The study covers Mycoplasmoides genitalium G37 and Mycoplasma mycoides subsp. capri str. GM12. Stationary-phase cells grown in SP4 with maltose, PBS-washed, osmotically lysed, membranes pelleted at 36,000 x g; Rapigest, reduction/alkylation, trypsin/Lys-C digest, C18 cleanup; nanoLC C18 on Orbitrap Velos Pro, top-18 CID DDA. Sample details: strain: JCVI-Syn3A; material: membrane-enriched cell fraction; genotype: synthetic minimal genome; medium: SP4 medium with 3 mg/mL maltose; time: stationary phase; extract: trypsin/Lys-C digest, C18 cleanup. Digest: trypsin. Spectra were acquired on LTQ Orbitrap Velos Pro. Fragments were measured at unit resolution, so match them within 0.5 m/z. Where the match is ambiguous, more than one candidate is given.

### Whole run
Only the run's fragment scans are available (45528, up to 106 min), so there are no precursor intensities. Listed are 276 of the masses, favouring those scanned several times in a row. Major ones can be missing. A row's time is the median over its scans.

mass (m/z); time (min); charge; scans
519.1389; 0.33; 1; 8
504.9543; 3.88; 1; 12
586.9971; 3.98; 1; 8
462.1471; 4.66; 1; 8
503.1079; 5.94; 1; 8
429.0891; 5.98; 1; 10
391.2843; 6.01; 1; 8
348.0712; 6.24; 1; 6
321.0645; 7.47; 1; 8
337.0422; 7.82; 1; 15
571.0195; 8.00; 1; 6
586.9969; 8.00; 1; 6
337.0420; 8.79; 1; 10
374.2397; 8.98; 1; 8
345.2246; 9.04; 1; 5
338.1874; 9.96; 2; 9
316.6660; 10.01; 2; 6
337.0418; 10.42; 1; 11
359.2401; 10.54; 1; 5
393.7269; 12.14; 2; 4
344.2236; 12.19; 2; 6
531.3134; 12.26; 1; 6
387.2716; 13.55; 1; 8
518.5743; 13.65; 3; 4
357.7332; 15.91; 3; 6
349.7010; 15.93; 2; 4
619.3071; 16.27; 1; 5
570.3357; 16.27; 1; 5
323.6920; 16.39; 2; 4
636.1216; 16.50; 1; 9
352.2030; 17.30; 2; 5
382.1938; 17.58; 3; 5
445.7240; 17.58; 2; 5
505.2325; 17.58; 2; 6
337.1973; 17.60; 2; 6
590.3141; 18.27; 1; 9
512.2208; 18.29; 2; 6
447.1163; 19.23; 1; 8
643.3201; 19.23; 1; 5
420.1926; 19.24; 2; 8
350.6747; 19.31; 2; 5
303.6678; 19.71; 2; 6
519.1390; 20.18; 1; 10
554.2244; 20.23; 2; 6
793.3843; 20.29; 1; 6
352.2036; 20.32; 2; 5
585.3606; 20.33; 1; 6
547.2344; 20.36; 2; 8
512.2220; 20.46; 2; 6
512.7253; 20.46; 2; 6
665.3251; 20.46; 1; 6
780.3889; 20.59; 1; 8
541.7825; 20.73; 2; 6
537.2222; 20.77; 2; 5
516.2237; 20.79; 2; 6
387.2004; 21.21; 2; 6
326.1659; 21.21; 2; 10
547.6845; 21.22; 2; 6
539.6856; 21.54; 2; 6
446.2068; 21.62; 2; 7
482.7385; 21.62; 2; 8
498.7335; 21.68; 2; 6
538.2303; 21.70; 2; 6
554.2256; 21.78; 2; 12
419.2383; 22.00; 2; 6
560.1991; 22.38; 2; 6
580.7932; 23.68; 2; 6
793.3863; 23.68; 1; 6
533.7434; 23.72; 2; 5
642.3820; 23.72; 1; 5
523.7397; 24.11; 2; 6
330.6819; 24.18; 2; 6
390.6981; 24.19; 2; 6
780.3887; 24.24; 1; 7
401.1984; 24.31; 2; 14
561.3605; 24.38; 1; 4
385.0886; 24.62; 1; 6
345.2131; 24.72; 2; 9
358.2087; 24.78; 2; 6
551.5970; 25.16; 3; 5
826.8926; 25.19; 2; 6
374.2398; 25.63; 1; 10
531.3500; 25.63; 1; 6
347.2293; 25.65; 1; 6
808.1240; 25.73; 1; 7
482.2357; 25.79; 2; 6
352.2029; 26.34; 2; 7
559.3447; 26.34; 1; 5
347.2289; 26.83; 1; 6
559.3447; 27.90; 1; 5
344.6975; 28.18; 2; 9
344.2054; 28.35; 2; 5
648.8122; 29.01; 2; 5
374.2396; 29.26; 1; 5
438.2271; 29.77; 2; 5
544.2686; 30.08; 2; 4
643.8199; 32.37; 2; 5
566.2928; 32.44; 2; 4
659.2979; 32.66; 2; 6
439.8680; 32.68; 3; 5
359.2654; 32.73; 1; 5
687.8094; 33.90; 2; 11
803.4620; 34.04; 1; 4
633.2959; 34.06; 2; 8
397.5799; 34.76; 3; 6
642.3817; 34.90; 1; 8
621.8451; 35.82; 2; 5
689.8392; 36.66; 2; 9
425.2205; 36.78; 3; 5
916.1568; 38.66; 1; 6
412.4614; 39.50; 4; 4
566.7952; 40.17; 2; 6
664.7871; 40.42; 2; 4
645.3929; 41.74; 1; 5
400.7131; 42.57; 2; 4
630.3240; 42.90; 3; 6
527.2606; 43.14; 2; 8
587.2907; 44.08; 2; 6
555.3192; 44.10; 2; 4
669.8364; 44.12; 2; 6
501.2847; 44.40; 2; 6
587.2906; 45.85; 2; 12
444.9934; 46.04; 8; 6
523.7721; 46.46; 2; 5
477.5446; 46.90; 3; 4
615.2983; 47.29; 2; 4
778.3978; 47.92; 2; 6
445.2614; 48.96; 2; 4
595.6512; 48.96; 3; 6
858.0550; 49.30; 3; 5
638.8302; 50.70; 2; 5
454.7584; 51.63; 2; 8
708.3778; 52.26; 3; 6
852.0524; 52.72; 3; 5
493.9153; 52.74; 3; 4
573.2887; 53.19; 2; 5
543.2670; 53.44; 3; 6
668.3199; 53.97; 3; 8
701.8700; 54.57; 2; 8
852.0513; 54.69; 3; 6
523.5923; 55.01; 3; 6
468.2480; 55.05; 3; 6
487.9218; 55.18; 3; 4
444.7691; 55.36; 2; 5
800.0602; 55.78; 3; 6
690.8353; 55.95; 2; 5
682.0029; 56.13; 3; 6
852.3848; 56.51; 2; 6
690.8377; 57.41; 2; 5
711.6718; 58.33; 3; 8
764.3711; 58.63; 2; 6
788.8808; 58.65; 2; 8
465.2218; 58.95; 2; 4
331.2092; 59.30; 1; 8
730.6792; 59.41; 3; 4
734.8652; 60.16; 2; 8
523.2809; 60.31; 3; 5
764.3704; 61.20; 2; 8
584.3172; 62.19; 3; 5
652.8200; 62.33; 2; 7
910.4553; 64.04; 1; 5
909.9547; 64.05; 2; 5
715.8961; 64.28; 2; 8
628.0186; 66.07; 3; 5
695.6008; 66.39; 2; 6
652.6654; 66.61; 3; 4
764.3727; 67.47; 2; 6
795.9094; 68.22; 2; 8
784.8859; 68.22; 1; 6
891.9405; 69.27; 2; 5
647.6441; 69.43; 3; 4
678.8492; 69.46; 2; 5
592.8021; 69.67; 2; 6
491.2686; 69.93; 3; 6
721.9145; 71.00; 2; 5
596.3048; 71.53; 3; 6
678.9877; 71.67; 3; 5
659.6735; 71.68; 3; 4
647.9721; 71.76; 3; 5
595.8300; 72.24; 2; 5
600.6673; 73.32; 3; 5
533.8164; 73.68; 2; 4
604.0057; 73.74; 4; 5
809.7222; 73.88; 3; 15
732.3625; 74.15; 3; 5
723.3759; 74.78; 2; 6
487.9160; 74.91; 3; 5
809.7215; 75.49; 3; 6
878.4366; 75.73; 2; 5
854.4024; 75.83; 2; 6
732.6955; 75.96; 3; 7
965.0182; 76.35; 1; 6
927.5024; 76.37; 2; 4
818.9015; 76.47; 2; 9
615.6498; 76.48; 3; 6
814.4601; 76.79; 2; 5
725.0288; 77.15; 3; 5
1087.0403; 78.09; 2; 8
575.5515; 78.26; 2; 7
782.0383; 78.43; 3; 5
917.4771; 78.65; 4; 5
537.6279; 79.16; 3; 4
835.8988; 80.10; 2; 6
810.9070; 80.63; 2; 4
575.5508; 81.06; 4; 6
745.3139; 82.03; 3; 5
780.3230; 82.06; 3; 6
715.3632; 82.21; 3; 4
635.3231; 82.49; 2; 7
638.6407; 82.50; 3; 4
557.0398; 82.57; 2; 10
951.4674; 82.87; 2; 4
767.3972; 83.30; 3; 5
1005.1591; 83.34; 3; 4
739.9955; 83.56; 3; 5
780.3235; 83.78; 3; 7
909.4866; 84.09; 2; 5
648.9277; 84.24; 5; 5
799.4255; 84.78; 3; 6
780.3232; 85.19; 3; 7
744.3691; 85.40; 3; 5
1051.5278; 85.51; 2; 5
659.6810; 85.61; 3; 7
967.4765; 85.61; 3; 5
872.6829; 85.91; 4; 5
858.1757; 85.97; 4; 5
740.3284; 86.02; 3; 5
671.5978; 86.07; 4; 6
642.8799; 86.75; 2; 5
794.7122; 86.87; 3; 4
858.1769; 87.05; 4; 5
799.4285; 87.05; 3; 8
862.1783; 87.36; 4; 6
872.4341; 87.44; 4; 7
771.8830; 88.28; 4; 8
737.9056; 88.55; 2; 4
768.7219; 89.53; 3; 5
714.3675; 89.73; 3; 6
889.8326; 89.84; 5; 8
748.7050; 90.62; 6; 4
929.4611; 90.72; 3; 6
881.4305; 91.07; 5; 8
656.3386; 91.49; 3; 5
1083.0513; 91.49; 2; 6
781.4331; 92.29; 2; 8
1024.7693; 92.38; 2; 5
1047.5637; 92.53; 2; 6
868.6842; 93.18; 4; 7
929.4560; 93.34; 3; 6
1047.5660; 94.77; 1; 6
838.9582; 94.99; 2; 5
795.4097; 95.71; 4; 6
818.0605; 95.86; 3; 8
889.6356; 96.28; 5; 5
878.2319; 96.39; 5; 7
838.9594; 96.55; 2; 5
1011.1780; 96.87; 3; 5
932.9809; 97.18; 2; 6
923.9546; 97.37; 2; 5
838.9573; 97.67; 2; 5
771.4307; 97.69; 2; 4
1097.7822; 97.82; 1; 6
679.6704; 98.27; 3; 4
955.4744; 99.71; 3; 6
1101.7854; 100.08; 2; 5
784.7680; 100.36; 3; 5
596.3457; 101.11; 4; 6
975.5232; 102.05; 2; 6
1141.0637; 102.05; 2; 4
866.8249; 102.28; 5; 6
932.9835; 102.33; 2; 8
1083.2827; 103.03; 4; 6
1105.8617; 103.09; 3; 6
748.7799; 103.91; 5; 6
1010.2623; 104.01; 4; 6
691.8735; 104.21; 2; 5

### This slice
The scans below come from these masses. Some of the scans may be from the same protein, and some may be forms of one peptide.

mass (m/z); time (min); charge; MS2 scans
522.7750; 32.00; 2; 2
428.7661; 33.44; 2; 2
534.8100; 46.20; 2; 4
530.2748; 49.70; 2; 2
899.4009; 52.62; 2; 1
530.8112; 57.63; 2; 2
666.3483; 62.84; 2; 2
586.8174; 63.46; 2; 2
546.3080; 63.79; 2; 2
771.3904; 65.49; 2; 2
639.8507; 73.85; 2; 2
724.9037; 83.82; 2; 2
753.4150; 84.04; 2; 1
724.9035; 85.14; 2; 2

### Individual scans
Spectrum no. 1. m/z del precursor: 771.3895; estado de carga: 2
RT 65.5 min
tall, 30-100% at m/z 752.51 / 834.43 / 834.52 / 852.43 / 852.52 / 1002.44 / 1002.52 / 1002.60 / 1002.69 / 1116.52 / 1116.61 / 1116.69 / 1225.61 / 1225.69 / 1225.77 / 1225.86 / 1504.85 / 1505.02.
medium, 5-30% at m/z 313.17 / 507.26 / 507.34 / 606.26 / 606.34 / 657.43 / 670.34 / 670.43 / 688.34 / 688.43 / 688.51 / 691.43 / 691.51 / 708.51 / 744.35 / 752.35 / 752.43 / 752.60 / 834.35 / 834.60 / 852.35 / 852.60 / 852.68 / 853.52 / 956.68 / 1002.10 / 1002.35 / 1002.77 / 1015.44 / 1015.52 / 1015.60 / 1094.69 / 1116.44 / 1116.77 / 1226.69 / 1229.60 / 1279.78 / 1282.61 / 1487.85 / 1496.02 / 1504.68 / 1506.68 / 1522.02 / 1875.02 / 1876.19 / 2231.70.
Identified fragments: b3 (313.17), b7-NH3 (691.43), b7 (708.51), y7 (834.52), y9 (1002.52), y10 (1116.61), y11 (1229.60)
Interpretation: AQLINPAPEFN(+0.98)GNR
Assignment confidence: 55%
Could also be: AQLINPAPEFNGN(+0.98)R 10%

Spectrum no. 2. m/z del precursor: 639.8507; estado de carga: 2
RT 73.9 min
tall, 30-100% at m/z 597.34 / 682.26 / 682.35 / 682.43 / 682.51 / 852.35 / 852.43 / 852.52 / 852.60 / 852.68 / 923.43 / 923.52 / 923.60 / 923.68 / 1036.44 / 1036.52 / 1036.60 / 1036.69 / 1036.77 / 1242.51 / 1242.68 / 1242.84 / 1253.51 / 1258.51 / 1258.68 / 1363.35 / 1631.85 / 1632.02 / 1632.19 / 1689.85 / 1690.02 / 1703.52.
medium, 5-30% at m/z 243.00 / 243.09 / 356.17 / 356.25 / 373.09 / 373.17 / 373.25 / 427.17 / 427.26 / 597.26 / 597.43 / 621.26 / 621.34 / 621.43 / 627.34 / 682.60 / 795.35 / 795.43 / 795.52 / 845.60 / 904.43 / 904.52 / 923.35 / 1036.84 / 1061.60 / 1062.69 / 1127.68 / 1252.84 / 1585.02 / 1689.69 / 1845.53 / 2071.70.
Identified fragments: b2 (243.09), b3 (356.17), b4 (427.17), b6 (597.34), y6 (682.35), y7 (795.43), y8 (852.52), y9 (923.52), y10 (1036.69), b10 (1061.60)
Interpretation: IELAGISDVYAK
Assignment confidence: 90%

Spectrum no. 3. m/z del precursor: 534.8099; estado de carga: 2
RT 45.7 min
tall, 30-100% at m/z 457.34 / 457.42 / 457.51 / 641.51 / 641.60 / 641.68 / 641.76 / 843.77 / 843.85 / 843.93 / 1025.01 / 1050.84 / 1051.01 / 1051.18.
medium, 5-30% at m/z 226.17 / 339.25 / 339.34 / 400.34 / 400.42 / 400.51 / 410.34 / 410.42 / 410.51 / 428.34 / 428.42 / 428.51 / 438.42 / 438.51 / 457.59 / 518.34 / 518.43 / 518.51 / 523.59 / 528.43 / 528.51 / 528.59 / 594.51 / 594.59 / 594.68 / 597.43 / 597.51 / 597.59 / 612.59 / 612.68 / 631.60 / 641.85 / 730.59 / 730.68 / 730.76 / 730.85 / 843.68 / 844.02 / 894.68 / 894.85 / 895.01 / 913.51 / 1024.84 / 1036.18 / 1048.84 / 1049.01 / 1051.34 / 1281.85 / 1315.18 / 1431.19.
Identified fragments: y4 (400.42), b5-H2O (410.42), b5 (428.42), y5 (457.42), b6-H2O (523.59), y6 (528.51), b7-H2O (594.59), b7 (612.59), y7 (641.68), b11 (894.85)
Interpretation: VGTGIIAGGPAR
Assignment confidence: 90%

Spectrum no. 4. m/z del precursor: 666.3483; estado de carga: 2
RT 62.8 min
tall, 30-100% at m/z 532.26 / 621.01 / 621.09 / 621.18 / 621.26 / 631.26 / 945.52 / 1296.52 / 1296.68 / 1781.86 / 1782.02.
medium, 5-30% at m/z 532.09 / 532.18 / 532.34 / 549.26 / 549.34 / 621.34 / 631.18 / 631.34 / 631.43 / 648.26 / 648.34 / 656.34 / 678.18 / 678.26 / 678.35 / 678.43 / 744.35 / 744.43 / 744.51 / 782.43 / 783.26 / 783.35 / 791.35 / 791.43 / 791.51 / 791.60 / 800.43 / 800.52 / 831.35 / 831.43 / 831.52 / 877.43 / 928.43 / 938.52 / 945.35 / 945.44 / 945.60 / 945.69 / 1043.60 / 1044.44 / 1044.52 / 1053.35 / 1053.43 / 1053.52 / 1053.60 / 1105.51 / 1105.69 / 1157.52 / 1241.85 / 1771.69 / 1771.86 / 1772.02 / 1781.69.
Identified fragments: y4 (532.26), y5 (631.26), y6 (744.43), b8-H2O (782.43), b8-NH3 (783.35), b8 (800.43), y7 (831.43), y8-NH3 (928.43), y8 (945.52), b10 (1043.60), y9 (1044.52), y10 or b11 (1157.52)
Interpretation: SSLVNSLVNENR
Assignment confidence: 90%

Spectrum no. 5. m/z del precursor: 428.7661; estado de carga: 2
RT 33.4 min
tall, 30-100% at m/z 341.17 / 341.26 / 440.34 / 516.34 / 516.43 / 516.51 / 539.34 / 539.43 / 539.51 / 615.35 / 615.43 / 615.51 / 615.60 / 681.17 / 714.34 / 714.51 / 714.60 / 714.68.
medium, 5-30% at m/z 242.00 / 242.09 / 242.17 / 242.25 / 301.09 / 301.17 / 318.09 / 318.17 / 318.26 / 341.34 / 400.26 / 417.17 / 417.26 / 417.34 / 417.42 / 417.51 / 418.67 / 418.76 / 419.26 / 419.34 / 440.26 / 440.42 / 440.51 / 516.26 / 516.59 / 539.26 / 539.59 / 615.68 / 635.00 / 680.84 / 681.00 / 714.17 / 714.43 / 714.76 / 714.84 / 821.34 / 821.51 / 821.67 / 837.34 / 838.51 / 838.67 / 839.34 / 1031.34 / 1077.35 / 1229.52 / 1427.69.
Identified fragments: b3 (242.09), y3-NH3 (301.17), y3 (318.17), b4 (341.17), y4-NH3 (400.26), y4 (417.34), b5 (440.34), y5 (516.43), b6 (539.43), y6 (615.51), y7 (714.51)
Interpretation: AAVVVVGNK
Assignment confidence: 90%

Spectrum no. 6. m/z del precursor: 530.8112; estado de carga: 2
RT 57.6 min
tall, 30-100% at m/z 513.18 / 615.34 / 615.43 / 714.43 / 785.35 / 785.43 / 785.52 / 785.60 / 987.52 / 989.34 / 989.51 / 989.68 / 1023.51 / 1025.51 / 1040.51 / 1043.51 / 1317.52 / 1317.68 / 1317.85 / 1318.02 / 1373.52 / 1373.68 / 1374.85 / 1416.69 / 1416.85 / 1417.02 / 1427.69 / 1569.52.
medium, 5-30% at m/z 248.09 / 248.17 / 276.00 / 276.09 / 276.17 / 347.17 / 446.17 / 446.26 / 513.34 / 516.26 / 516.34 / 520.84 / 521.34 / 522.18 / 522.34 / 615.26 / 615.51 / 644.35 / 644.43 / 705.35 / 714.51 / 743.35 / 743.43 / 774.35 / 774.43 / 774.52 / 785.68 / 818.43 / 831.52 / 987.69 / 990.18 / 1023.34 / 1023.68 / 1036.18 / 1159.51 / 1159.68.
Identified fragments: a2 (248.09), b2 (276.09), b3 (347.17), b4 (446.26), y5 (516.26), y6 (615.34), b6 (644.43), y7 (714.43), b7 (743.43), y8 (785.52)
Interpretation: (+57.02)-FAAVVVVGNK
Assignment confidence: 35%

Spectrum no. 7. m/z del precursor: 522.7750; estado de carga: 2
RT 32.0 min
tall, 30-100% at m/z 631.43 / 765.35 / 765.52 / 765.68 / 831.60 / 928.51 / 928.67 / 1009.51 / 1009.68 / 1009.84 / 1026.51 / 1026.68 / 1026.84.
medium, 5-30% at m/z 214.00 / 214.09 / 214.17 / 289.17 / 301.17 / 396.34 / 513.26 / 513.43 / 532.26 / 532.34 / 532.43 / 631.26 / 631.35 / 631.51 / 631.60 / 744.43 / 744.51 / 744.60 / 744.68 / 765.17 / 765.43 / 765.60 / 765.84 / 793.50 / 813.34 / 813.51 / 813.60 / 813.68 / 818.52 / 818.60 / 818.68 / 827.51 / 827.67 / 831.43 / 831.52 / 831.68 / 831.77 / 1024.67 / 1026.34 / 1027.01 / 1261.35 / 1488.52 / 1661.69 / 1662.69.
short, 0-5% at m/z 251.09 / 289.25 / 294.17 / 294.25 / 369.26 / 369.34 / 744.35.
Compared with scan 4, this peptide measures about 287.15 Da lighter. Recurring here: that scan's y4, y5, y6 and y7. Moved by the same mass: scan 4's b8 to 513.26 (b5 here).
Identified fragments: b2 (214.09), y2 (289.17), b3 (301.17), b4-H2O (396.34), b5 (513.26), y4 (532.34), y5 (631.43), y6 (744.51), y7-H2O (813.51), y7 (831.60), y8-NH3 (928.51)
Interpretation: VNSLVNENR
Assignment confidence: 85%

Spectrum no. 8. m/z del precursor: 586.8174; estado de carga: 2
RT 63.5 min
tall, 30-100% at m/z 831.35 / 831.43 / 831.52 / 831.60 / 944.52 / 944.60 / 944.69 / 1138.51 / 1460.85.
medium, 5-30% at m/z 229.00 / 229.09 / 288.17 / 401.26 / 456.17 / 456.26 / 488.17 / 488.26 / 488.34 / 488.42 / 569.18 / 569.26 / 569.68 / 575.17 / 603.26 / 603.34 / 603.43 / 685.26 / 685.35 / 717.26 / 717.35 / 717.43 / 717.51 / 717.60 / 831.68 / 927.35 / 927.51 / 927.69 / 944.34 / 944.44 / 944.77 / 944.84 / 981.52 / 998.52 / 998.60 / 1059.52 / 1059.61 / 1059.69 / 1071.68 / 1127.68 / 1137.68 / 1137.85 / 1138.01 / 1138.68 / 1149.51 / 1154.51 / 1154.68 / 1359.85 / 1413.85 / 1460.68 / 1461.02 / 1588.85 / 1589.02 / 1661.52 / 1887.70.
Identified fragments: b2 (229.00), y2 (288.17), y3 (401.26), b4 (456.26), y4 (488.34), y5 (603.34), b6 (685.35), y6 (717.35), y7 (831.52), y8-NH3 (927.51), y8 (944.52), b9-NH3 (981.52), b9 (998.60), y9 (1059.52)
Interpretation: IDINNDSLLR
Assignment confidence: 99%

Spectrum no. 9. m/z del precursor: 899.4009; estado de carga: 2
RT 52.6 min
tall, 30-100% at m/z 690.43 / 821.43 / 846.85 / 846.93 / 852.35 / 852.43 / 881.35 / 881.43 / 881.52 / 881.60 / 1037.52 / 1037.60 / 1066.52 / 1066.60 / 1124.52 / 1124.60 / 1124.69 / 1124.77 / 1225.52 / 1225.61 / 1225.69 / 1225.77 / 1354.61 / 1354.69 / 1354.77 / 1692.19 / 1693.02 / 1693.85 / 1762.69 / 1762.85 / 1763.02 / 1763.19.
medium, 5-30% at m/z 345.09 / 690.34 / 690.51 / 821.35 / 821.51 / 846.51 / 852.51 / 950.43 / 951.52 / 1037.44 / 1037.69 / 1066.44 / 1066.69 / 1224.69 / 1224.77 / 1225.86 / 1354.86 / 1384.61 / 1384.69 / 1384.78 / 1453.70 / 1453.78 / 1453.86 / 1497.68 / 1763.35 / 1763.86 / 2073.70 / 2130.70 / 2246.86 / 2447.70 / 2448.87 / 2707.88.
Identified fragments: b3 (345.09), y6 (690.43), y7 (821.43), y8 (950.43), y9 (1037.60), y10 (1124.69), y11 (1225.69), y12 (1354.69), y13 (1453.70)
Interpretation: MNVVETSSEMNSNVEK
Assignment confidence: 90%

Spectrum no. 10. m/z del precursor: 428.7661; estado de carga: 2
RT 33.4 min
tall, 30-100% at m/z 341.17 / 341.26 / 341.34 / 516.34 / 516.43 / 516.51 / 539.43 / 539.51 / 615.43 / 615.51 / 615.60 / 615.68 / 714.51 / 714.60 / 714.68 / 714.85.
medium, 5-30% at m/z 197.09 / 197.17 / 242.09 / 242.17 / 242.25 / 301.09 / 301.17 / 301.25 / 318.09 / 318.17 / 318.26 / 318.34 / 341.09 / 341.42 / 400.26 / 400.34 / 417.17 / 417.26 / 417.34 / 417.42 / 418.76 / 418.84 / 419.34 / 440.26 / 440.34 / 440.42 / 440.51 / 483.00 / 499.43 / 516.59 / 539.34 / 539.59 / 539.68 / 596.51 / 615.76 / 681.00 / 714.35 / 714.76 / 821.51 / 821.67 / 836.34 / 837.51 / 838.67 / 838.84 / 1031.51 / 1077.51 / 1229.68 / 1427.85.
The same precursor as scan 5 and at about the same time. Recurring here: scan 5's b4, b5, b6, y3, y4, y5, y6 and y7.
Identified fragments: b3 (242.17), y3-NH3 (301.17), y3 (318.26), b4 (341.26), y4-NH3 (400.34), y4 (417.34), b5 (440.42), y5-NH3 (499.43), y5 (516.43), b6 (539.51), b7 (596.51), y6 (615.60), y7 (714.68)
Interpretation: AAVVVVGNK
Assignment confidence: 99%

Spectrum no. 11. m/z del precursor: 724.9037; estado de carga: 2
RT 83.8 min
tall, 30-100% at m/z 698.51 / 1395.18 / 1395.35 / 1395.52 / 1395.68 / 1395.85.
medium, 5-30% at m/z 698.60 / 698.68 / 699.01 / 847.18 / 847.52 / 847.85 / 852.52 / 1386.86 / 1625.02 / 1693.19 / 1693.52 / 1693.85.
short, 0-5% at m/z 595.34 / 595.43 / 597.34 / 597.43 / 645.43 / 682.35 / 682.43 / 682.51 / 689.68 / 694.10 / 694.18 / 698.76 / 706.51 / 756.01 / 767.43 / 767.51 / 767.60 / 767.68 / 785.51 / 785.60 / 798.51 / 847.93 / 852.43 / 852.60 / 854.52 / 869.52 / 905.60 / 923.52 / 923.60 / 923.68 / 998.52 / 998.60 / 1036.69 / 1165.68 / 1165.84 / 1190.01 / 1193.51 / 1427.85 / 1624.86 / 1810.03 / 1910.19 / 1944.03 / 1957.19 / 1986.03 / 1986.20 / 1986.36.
Compared with scan 2, the neutral mass is about 170.11 Da heavier. The peaks in common include that scan's y6, y8 and y9. Moved by the same mass: scan 2's b4 to 597.34 (b6 here), b6 to 767.51 (b8 here).
Identified fragments: y5 (595.43), b6 (597.34), y6 (682.43), b8 (767.51), y8 (852.52), b9 (854.52), y9-H2O (905.60), y9 (923.60), y11 (1165.84)
Interpretation: AVIELAGISDVYAK
Assignment confidence: 90%

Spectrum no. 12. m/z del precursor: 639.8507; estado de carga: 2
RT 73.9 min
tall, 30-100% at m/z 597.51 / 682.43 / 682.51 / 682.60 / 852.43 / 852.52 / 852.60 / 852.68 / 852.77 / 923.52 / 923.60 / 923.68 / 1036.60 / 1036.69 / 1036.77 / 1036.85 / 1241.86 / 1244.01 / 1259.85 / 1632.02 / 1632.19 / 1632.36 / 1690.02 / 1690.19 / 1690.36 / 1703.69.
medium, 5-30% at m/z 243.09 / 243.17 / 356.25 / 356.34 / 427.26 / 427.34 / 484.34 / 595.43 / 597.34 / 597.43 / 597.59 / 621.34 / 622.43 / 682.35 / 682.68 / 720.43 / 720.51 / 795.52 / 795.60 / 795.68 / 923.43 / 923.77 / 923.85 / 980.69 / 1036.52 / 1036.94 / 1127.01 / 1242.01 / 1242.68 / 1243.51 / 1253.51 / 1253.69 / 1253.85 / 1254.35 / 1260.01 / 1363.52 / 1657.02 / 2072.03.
The same precursor as scan 2 and at about the same time. Shared peaks include that scan's b3, b4, b6, y6, y7, y8, y9 and y10.
Identified fragments: b2 (243.09), b3 (356.25), b4 (427.34), b5 (484.34), y5 (595.43), b6 (597.51), y6 (682.51), y7 (795.60), y8 (852.60), y9 (923.60), y10 (1036.69)
Interpretation: IELAGISDVYAK
Assignment confidence: 90%

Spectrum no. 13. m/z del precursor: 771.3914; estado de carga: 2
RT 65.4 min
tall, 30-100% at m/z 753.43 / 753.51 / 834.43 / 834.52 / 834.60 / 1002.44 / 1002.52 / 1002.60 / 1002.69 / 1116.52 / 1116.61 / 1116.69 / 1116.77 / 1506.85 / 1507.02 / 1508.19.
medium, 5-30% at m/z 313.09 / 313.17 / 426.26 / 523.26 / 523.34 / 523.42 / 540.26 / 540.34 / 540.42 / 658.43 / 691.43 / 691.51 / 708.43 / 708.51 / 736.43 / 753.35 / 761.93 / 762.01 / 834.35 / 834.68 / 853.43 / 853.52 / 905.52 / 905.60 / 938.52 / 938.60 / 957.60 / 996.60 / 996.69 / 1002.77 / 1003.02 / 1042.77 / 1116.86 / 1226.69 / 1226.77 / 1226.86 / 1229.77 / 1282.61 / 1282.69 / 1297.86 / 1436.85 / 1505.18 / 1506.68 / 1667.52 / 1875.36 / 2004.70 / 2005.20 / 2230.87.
Identified fragments: b3 (313.17), b4 (426.26), b5-NH3 (523.34), b5 (540.34), b7-NH3 (691.43), b7 (708.51), y7 (834.52), y8 (905.52), y9 (1002.60), y10 (1116.69), y11 (1229.77)
Interpretation: AQLINPAPEFN(+0.98)GNR
Assignment confidence: 55%
Could also be: AQLINPAPEFNGN(+0.98)R 10%

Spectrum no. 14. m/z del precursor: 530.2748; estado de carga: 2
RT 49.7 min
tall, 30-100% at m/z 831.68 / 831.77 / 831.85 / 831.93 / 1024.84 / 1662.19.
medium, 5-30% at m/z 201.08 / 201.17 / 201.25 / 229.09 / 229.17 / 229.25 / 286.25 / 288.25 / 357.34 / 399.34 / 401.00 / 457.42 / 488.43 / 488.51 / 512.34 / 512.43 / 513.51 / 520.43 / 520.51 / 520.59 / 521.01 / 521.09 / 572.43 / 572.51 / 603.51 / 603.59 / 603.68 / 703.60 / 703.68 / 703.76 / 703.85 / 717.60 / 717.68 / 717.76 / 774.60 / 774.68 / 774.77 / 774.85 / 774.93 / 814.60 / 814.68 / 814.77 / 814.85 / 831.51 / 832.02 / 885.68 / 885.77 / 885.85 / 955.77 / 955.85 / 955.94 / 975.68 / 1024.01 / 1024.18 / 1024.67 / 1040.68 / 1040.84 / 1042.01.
Compared with scan 8, the neutral mass is about 113.09 Da lighter. Recurring here: that scan's y2, y4, y5, y6 and y7. Moved by the same mass: scan 8's b6 to 572.43 (b5 here), b9 to 885.77 (b8 here).
Identified fragments: a2 (201.17), b2 (229.17), y2 (288.25), b4 (457.42), y4 (488.43), b5 (572.43), y5 (603.59), y6 (717.68), y7-NH3 (814.77), y7 (831.85), b8 (885.77)
Interpretation: DINNDSLLR
Assignment confidence: 90%

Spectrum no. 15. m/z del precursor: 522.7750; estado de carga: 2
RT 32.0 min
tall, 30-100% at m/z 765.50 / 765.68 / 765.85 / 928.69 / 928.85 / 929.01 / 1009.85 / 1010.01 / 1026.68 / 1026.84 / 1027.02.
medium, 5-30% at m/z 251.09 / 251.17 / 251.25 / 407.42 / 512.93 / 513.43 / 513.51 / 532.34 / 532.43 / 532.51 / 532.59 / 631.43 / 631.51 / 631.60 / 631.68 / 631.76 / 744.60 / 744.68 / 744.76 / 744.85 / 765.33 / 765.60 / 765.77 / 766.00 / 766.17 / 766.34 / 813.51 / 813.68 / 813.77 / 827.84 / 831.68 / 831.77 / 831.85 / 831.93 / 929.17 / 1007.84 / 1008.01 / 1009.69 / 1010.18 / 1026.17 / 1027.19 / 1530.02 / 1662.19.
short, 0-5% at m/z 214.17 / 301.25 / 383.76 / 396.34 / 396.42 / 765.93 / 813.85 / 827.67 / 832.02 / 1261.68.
The same precursor as scan 7 and at about the same time. Shared peaks include scan 7's b2, b3, b5, y4, y5, y6 and y7.
Identified fragments: b2 (214.17), b3 (301.25), b4-H2O (396.42), y7-H2O++ (407.42), b5 (513.51), y4 (532.51), y5 (631.60), y6 (744.68), y7-H2O (813.68), y7 (831.77), y8-NH3 (928.69)
Interpretation: VNSLVNENR
Assignment confidence: 55%

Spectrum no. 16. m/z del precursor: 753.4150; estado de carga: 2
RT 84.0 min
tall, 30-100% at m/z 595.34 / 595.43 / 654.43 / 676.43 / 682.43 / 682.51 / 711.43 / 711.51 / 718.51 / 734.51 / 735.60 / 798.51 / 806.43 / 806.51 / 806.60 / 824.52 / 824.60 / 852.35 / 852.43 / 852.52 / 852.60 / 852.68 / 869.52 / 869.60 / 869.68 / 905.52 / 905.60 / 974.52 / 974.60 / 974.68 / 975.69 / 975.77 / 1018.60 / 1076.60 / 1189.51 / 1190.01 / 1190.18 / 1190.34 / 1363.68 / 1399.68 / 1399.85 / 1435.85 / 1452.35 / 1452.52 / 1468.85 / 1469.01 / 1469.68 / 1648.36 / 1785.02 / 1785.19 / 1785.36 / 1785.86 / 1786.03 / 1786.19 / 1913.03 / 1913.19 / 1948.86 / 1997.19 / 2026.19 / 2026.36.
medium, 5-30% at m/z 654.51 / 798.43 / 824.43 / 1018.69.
Identified fragments: y5 (595.34), b6 (654.43), y6 (682.43), b7 (711.43), b8-H2O (806.51), b8 (824.52), y8 (852.52), y10-H2O (1018.69)
Interpretation: (+57.02)-AVIELAGISDVYAK
Assignment confidence: 20%
Could also be: AVIE(+57.02)LAGISDVYAK 10%

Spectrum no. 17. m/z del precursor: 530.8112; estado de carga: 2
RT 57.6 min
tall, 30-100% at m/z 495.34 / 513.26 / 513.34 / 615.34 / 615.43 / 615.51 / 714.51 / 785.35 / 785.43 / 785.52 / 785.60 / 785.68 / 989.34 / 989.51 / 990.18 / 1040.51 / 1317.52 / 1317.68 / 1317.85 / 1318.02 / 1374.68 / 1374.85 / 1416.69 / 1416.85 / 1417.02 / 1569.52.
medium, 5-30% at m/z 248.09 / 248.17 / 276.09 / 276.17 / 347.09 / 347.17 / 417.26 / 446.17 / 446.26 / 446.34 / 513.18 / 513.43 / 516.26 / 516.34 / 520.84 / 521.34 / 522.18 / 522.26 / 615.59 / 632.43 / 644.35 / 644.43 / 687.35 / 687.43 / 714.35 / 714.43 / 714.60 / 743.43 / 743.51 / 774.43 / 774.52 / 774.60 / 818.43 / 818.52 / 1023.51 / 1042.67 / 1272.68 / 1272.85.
Identified fragments: a2 (248.17), b2 (276.09), b3 (347.17), y4 (417.26), b4 (446.26), y5 (516.26), y6 (615.43), b6 (644.43), y7 (714.51), b7 (743.51), y8 (785.52)
Interpretation: (+57.02)-FAAVVVVGNK
Assignment confidence: 35%

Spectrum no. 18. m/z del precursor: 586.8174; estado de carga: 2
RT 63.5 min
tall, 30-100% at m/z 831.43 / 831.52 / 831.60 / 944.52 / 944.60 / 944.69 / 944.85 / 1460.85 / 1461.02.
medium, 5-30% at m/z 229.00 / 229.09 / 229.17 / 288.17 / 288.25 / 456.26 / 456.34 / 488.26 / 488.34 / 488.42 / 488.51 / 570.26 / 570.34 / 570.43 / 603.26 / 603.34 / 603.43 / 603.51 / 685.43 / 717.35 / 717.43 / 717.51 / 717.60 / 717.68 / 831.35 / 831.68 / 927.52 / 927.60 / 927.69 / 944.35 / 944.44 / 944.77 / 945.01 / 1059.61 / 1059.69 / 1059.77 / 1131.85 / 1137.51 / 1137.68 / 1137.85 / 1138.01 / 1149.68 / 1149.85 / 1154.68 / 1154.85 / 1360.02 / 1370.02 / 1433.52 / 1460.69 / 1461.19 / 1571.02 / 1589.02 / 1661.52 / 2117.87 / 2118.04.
The same precursor as scan 8 and at about the same time. Shared peaks include scan 8's b6, y2, y4, y5, y6, y7, y8 and y9.
Identified fragments: b2 (229.09), y2 (288.25), b4 (456.34), y4 (488.34), b5 (570.34), y5 (603.43), b6 (685.43), y6 (717.51), y7 (831.52), y8-NH3 (927.69), y8 (944.69), y9 (1059.69)
Interpretation: IDINNDSLLR
Assignment confidence: 90%

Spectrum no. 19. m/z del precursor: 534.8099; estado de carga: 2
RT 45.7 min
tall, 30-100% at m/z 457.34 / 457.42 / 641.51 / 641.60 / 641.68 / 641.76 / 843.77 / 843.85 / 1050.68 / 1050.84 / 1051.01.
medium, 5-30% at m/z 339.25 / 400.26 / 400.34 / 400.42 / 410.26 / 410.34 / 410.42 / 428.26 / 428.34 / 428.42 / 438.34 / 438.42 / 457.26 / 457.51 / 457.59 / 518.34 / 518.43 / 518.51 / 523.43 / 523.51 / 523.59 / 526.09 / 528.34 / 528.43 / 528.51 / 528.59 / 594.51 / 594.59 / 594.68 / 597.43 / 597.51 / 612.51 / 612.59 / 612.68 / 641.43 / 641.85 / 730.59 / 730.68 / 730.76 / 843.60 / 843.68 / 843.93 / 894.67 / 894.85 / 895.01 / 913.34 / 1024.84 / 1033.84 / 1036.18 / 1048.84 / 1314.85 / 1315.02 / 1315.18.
The same precursor as scan 3 and at about the same time. Recurring here: that scan's b5, b7, b11, y4, y5, y6 and y7.
Identified fragments: y4 (400.34), b5-H2O (410.34), b5 (428.42), y5 (457.34), b6-H2O (523.51), precursor-H2O++ (526.09), y6 (528.51), b7-H2O (594.59), b7 (612.59), y7 (641.60), b11 (894.67)
Interpretation: VGTGIIAGGPAR
Assignment confidence: 90%

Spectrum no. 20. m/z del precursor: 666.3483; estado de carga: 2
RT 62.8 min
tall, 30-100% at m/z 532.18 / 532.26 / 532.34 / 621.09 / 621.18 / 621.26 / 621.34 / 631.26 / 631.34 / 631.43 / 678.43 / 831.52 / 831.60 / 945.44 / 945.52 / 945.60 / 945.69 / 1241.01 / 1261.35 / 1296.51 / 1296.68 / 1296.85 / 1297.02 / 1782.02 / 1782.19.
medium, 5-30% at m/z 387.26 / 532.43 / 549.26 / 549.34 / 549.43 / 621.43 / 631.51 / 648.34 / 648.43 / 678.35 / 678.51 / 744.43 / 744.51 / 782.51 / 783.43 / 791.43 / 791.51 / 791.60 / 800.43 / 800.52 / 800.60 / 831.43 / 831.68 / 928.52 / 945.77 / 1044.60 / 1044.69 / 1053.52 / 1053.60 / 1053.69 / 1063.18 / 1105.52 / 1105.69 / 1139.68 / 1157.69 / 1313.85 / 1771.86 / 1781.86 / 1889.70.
The same precursor as scan 4 and at about the same time. Recurring here: scan 4's b8, y4, y5, y6, y7, y8 and y9.
Identified fragments: b4 (387.26), y4 (532.26), y5 (631.34), y6 (744.43), b8-H2O (782.51), b8-NH3 (783.43), b8 (800.52), y7 (831.52), y8-NH3 (928.52), y8 (945.52), y9 (1044.69), b11-H2O or y10-H2O (1139.68), y10 or b11 (1157.69)
Interpretation: SSLVNSLVNENR
Assignment confidence: 90%

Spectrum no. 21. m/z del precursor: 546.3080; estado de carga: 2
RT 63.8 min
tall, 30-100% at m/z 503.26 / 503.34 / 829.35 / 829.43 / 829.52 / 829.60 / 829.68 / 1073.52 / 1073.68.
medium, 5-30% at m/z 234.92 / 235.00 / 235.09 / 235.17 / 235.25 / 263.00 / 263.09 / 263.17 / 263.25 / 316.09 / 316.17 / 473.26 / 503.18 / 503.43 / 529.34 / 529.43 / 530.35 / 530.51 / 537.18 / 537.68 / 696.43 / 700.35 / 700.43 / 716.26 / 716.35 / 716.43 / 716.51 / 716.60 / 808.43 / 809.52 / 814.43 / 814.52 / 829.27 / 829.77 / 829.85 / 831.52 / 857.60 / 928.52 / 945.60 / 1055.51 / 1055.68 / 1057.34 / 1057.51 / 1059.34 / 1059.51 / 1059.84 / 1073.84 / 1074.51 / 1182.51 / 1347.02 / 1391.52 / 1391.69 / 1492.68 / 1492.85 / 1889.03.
Identified fragments: a2 (235.09), b2 (263.09), precursor-H2O++ (537.68), b6-H2O (700.43), y6 (716.43), b7-NH3 (814.43), y7 (829.52), b7 (831.52), b8 (945.60)
Interpretation: YVLNEVLNK
Assignment confidence: 90%

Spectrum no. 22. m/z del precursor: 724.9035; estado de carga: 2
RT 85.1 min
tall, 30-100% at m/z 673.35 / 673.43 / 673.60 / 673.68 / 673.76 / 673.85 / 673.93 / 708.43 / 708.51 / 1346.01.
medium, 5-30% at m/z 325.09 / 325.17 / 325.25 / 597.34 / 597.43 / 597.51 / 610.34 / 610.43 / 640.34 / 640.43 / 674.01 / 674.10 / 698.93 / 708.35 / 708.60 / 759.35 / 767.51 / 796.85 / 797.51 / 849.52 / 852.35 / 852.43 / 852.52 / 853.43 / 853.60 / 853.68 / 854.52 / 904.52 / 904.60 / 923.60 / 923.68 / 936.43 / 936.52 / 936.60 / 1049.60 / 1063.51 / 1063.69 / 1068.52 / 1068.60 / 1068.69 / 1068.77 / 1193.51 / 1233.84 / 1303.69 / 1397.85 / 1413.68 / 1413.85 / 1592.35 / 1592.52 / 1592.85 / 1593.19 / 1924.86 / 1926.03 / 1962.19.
Same precursor as scan 11. Shared peaks include scan 11's b6, b8, y8 and y9.
Identified fragments: b6 (597.43), y12++ (640.34), b8 (767.51), y8 (852.52), y8 13C (853.43), y9 (923.60), b11 (1068.69)
Interpretation: AVIELAGISDVYAK
Assignment confidence: 90%

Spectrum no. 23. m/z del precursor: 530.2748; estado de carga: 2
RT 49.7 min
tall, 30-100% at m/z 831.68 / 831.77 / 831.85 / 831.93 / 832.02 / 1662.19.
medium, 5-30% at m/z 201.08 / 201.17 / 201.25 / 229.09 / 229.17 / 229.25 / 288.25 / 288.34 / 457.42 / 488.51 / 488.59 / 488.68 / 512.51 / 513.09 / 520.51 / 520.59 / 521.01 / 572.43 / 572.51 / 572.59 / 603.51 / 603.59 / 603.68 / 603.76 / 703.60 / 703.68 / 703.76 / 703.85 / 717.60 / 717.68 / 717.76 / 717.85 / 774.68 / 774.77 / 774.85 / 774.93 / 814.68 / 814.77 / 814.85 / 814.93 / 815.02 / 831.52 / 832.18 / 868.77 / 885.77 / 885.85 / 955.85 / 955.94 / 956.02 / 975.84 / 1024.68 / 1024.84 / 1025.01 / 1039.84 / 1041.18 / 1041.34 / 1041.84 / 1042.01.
Same precursor as scan 14 and at about the same time. The peaks in common include that scan's b4, b5, b8, y2, y4, y5, y6 and y7.
Identified fragments: a2 (201.25), b2 (229.17), y2 (288.34), b4 (457.42), y4 (488.51), b5 (572.51), y5 (603.68), y6 (717.76), y7-NH3 (814.77), y7 (831.85), b8-NH3 (868.77), b8 (885.77)
Interpretation: DINNDSLLR
Assignment confidence: 90%

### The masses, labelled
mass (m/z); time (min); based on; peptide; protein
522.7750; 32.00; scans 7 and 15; VNSLVNENR; der
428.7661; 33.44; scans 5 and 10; AAVVVVGNK; rpsE
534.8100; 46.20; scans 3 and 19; VGTGIIAGGPAR; rpsE
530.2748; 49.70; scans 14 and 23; DINNDSLLR; NifU-like N terminal domain protein (A0AAE2EJQ5)
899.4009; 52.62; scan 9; MNVVETSSEMNSNVEK; rpsE
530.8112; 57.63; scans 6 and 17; (+57.02)-FAAVVVVGNK (only a guess); rpsE, if the peptide is right
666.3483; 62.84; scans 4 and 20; SSLVNSLVNENR; der
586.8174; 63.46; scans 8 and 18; IDINNDSLLR; NifU-like N terminal domain protein (A0AAE2EJQ5)
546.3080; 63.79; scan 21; YVLNEVLNK; der
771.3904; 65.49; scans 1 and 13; AQLINPAPEFN(+0.98)GNR (uncertain); der, if the peptide is right
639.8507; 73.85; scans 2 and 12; IELAGISDVYAK; rpsE
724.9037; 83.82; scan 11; AVIELAGISDVYAK; rpsE
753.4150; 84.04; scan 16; (+57.02)-AVIELAGISDVYAK (only a guess); rpsE, if the peptide is right
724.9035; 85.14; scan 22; AVIELAGISDVYAK; rpsE

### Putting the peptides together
- Scans 2, 3, 5, 9, 10, 11, 12, 19 and 22: 5 peptides of Small ribosomal subunit protein uS5 (rpsE, Q6MSP2, Mycoplasma mycoides). These scans cover residues 5-20, 71-79 and 138-163 of its 254 residues. Scans 6, 16 and 17 may belong here too.
- Scans 4, 7, 20 and 21: 3 peptides of GTPase Der (der, Q6MTJ6, Mycoplasma mycoides). These scans cover residues 188-199 and 356-364 of its 435 residues. Scans 1, 13 and 15 may belong here too.
- Scans 8, 14, 18 and 23: 2 peptides of NifU-like N terminal domain protein (TS59_0550, A0AAE2EJQ5, Mycoplasma mycoides). These scans cover residues 2-11 of its 145 residues.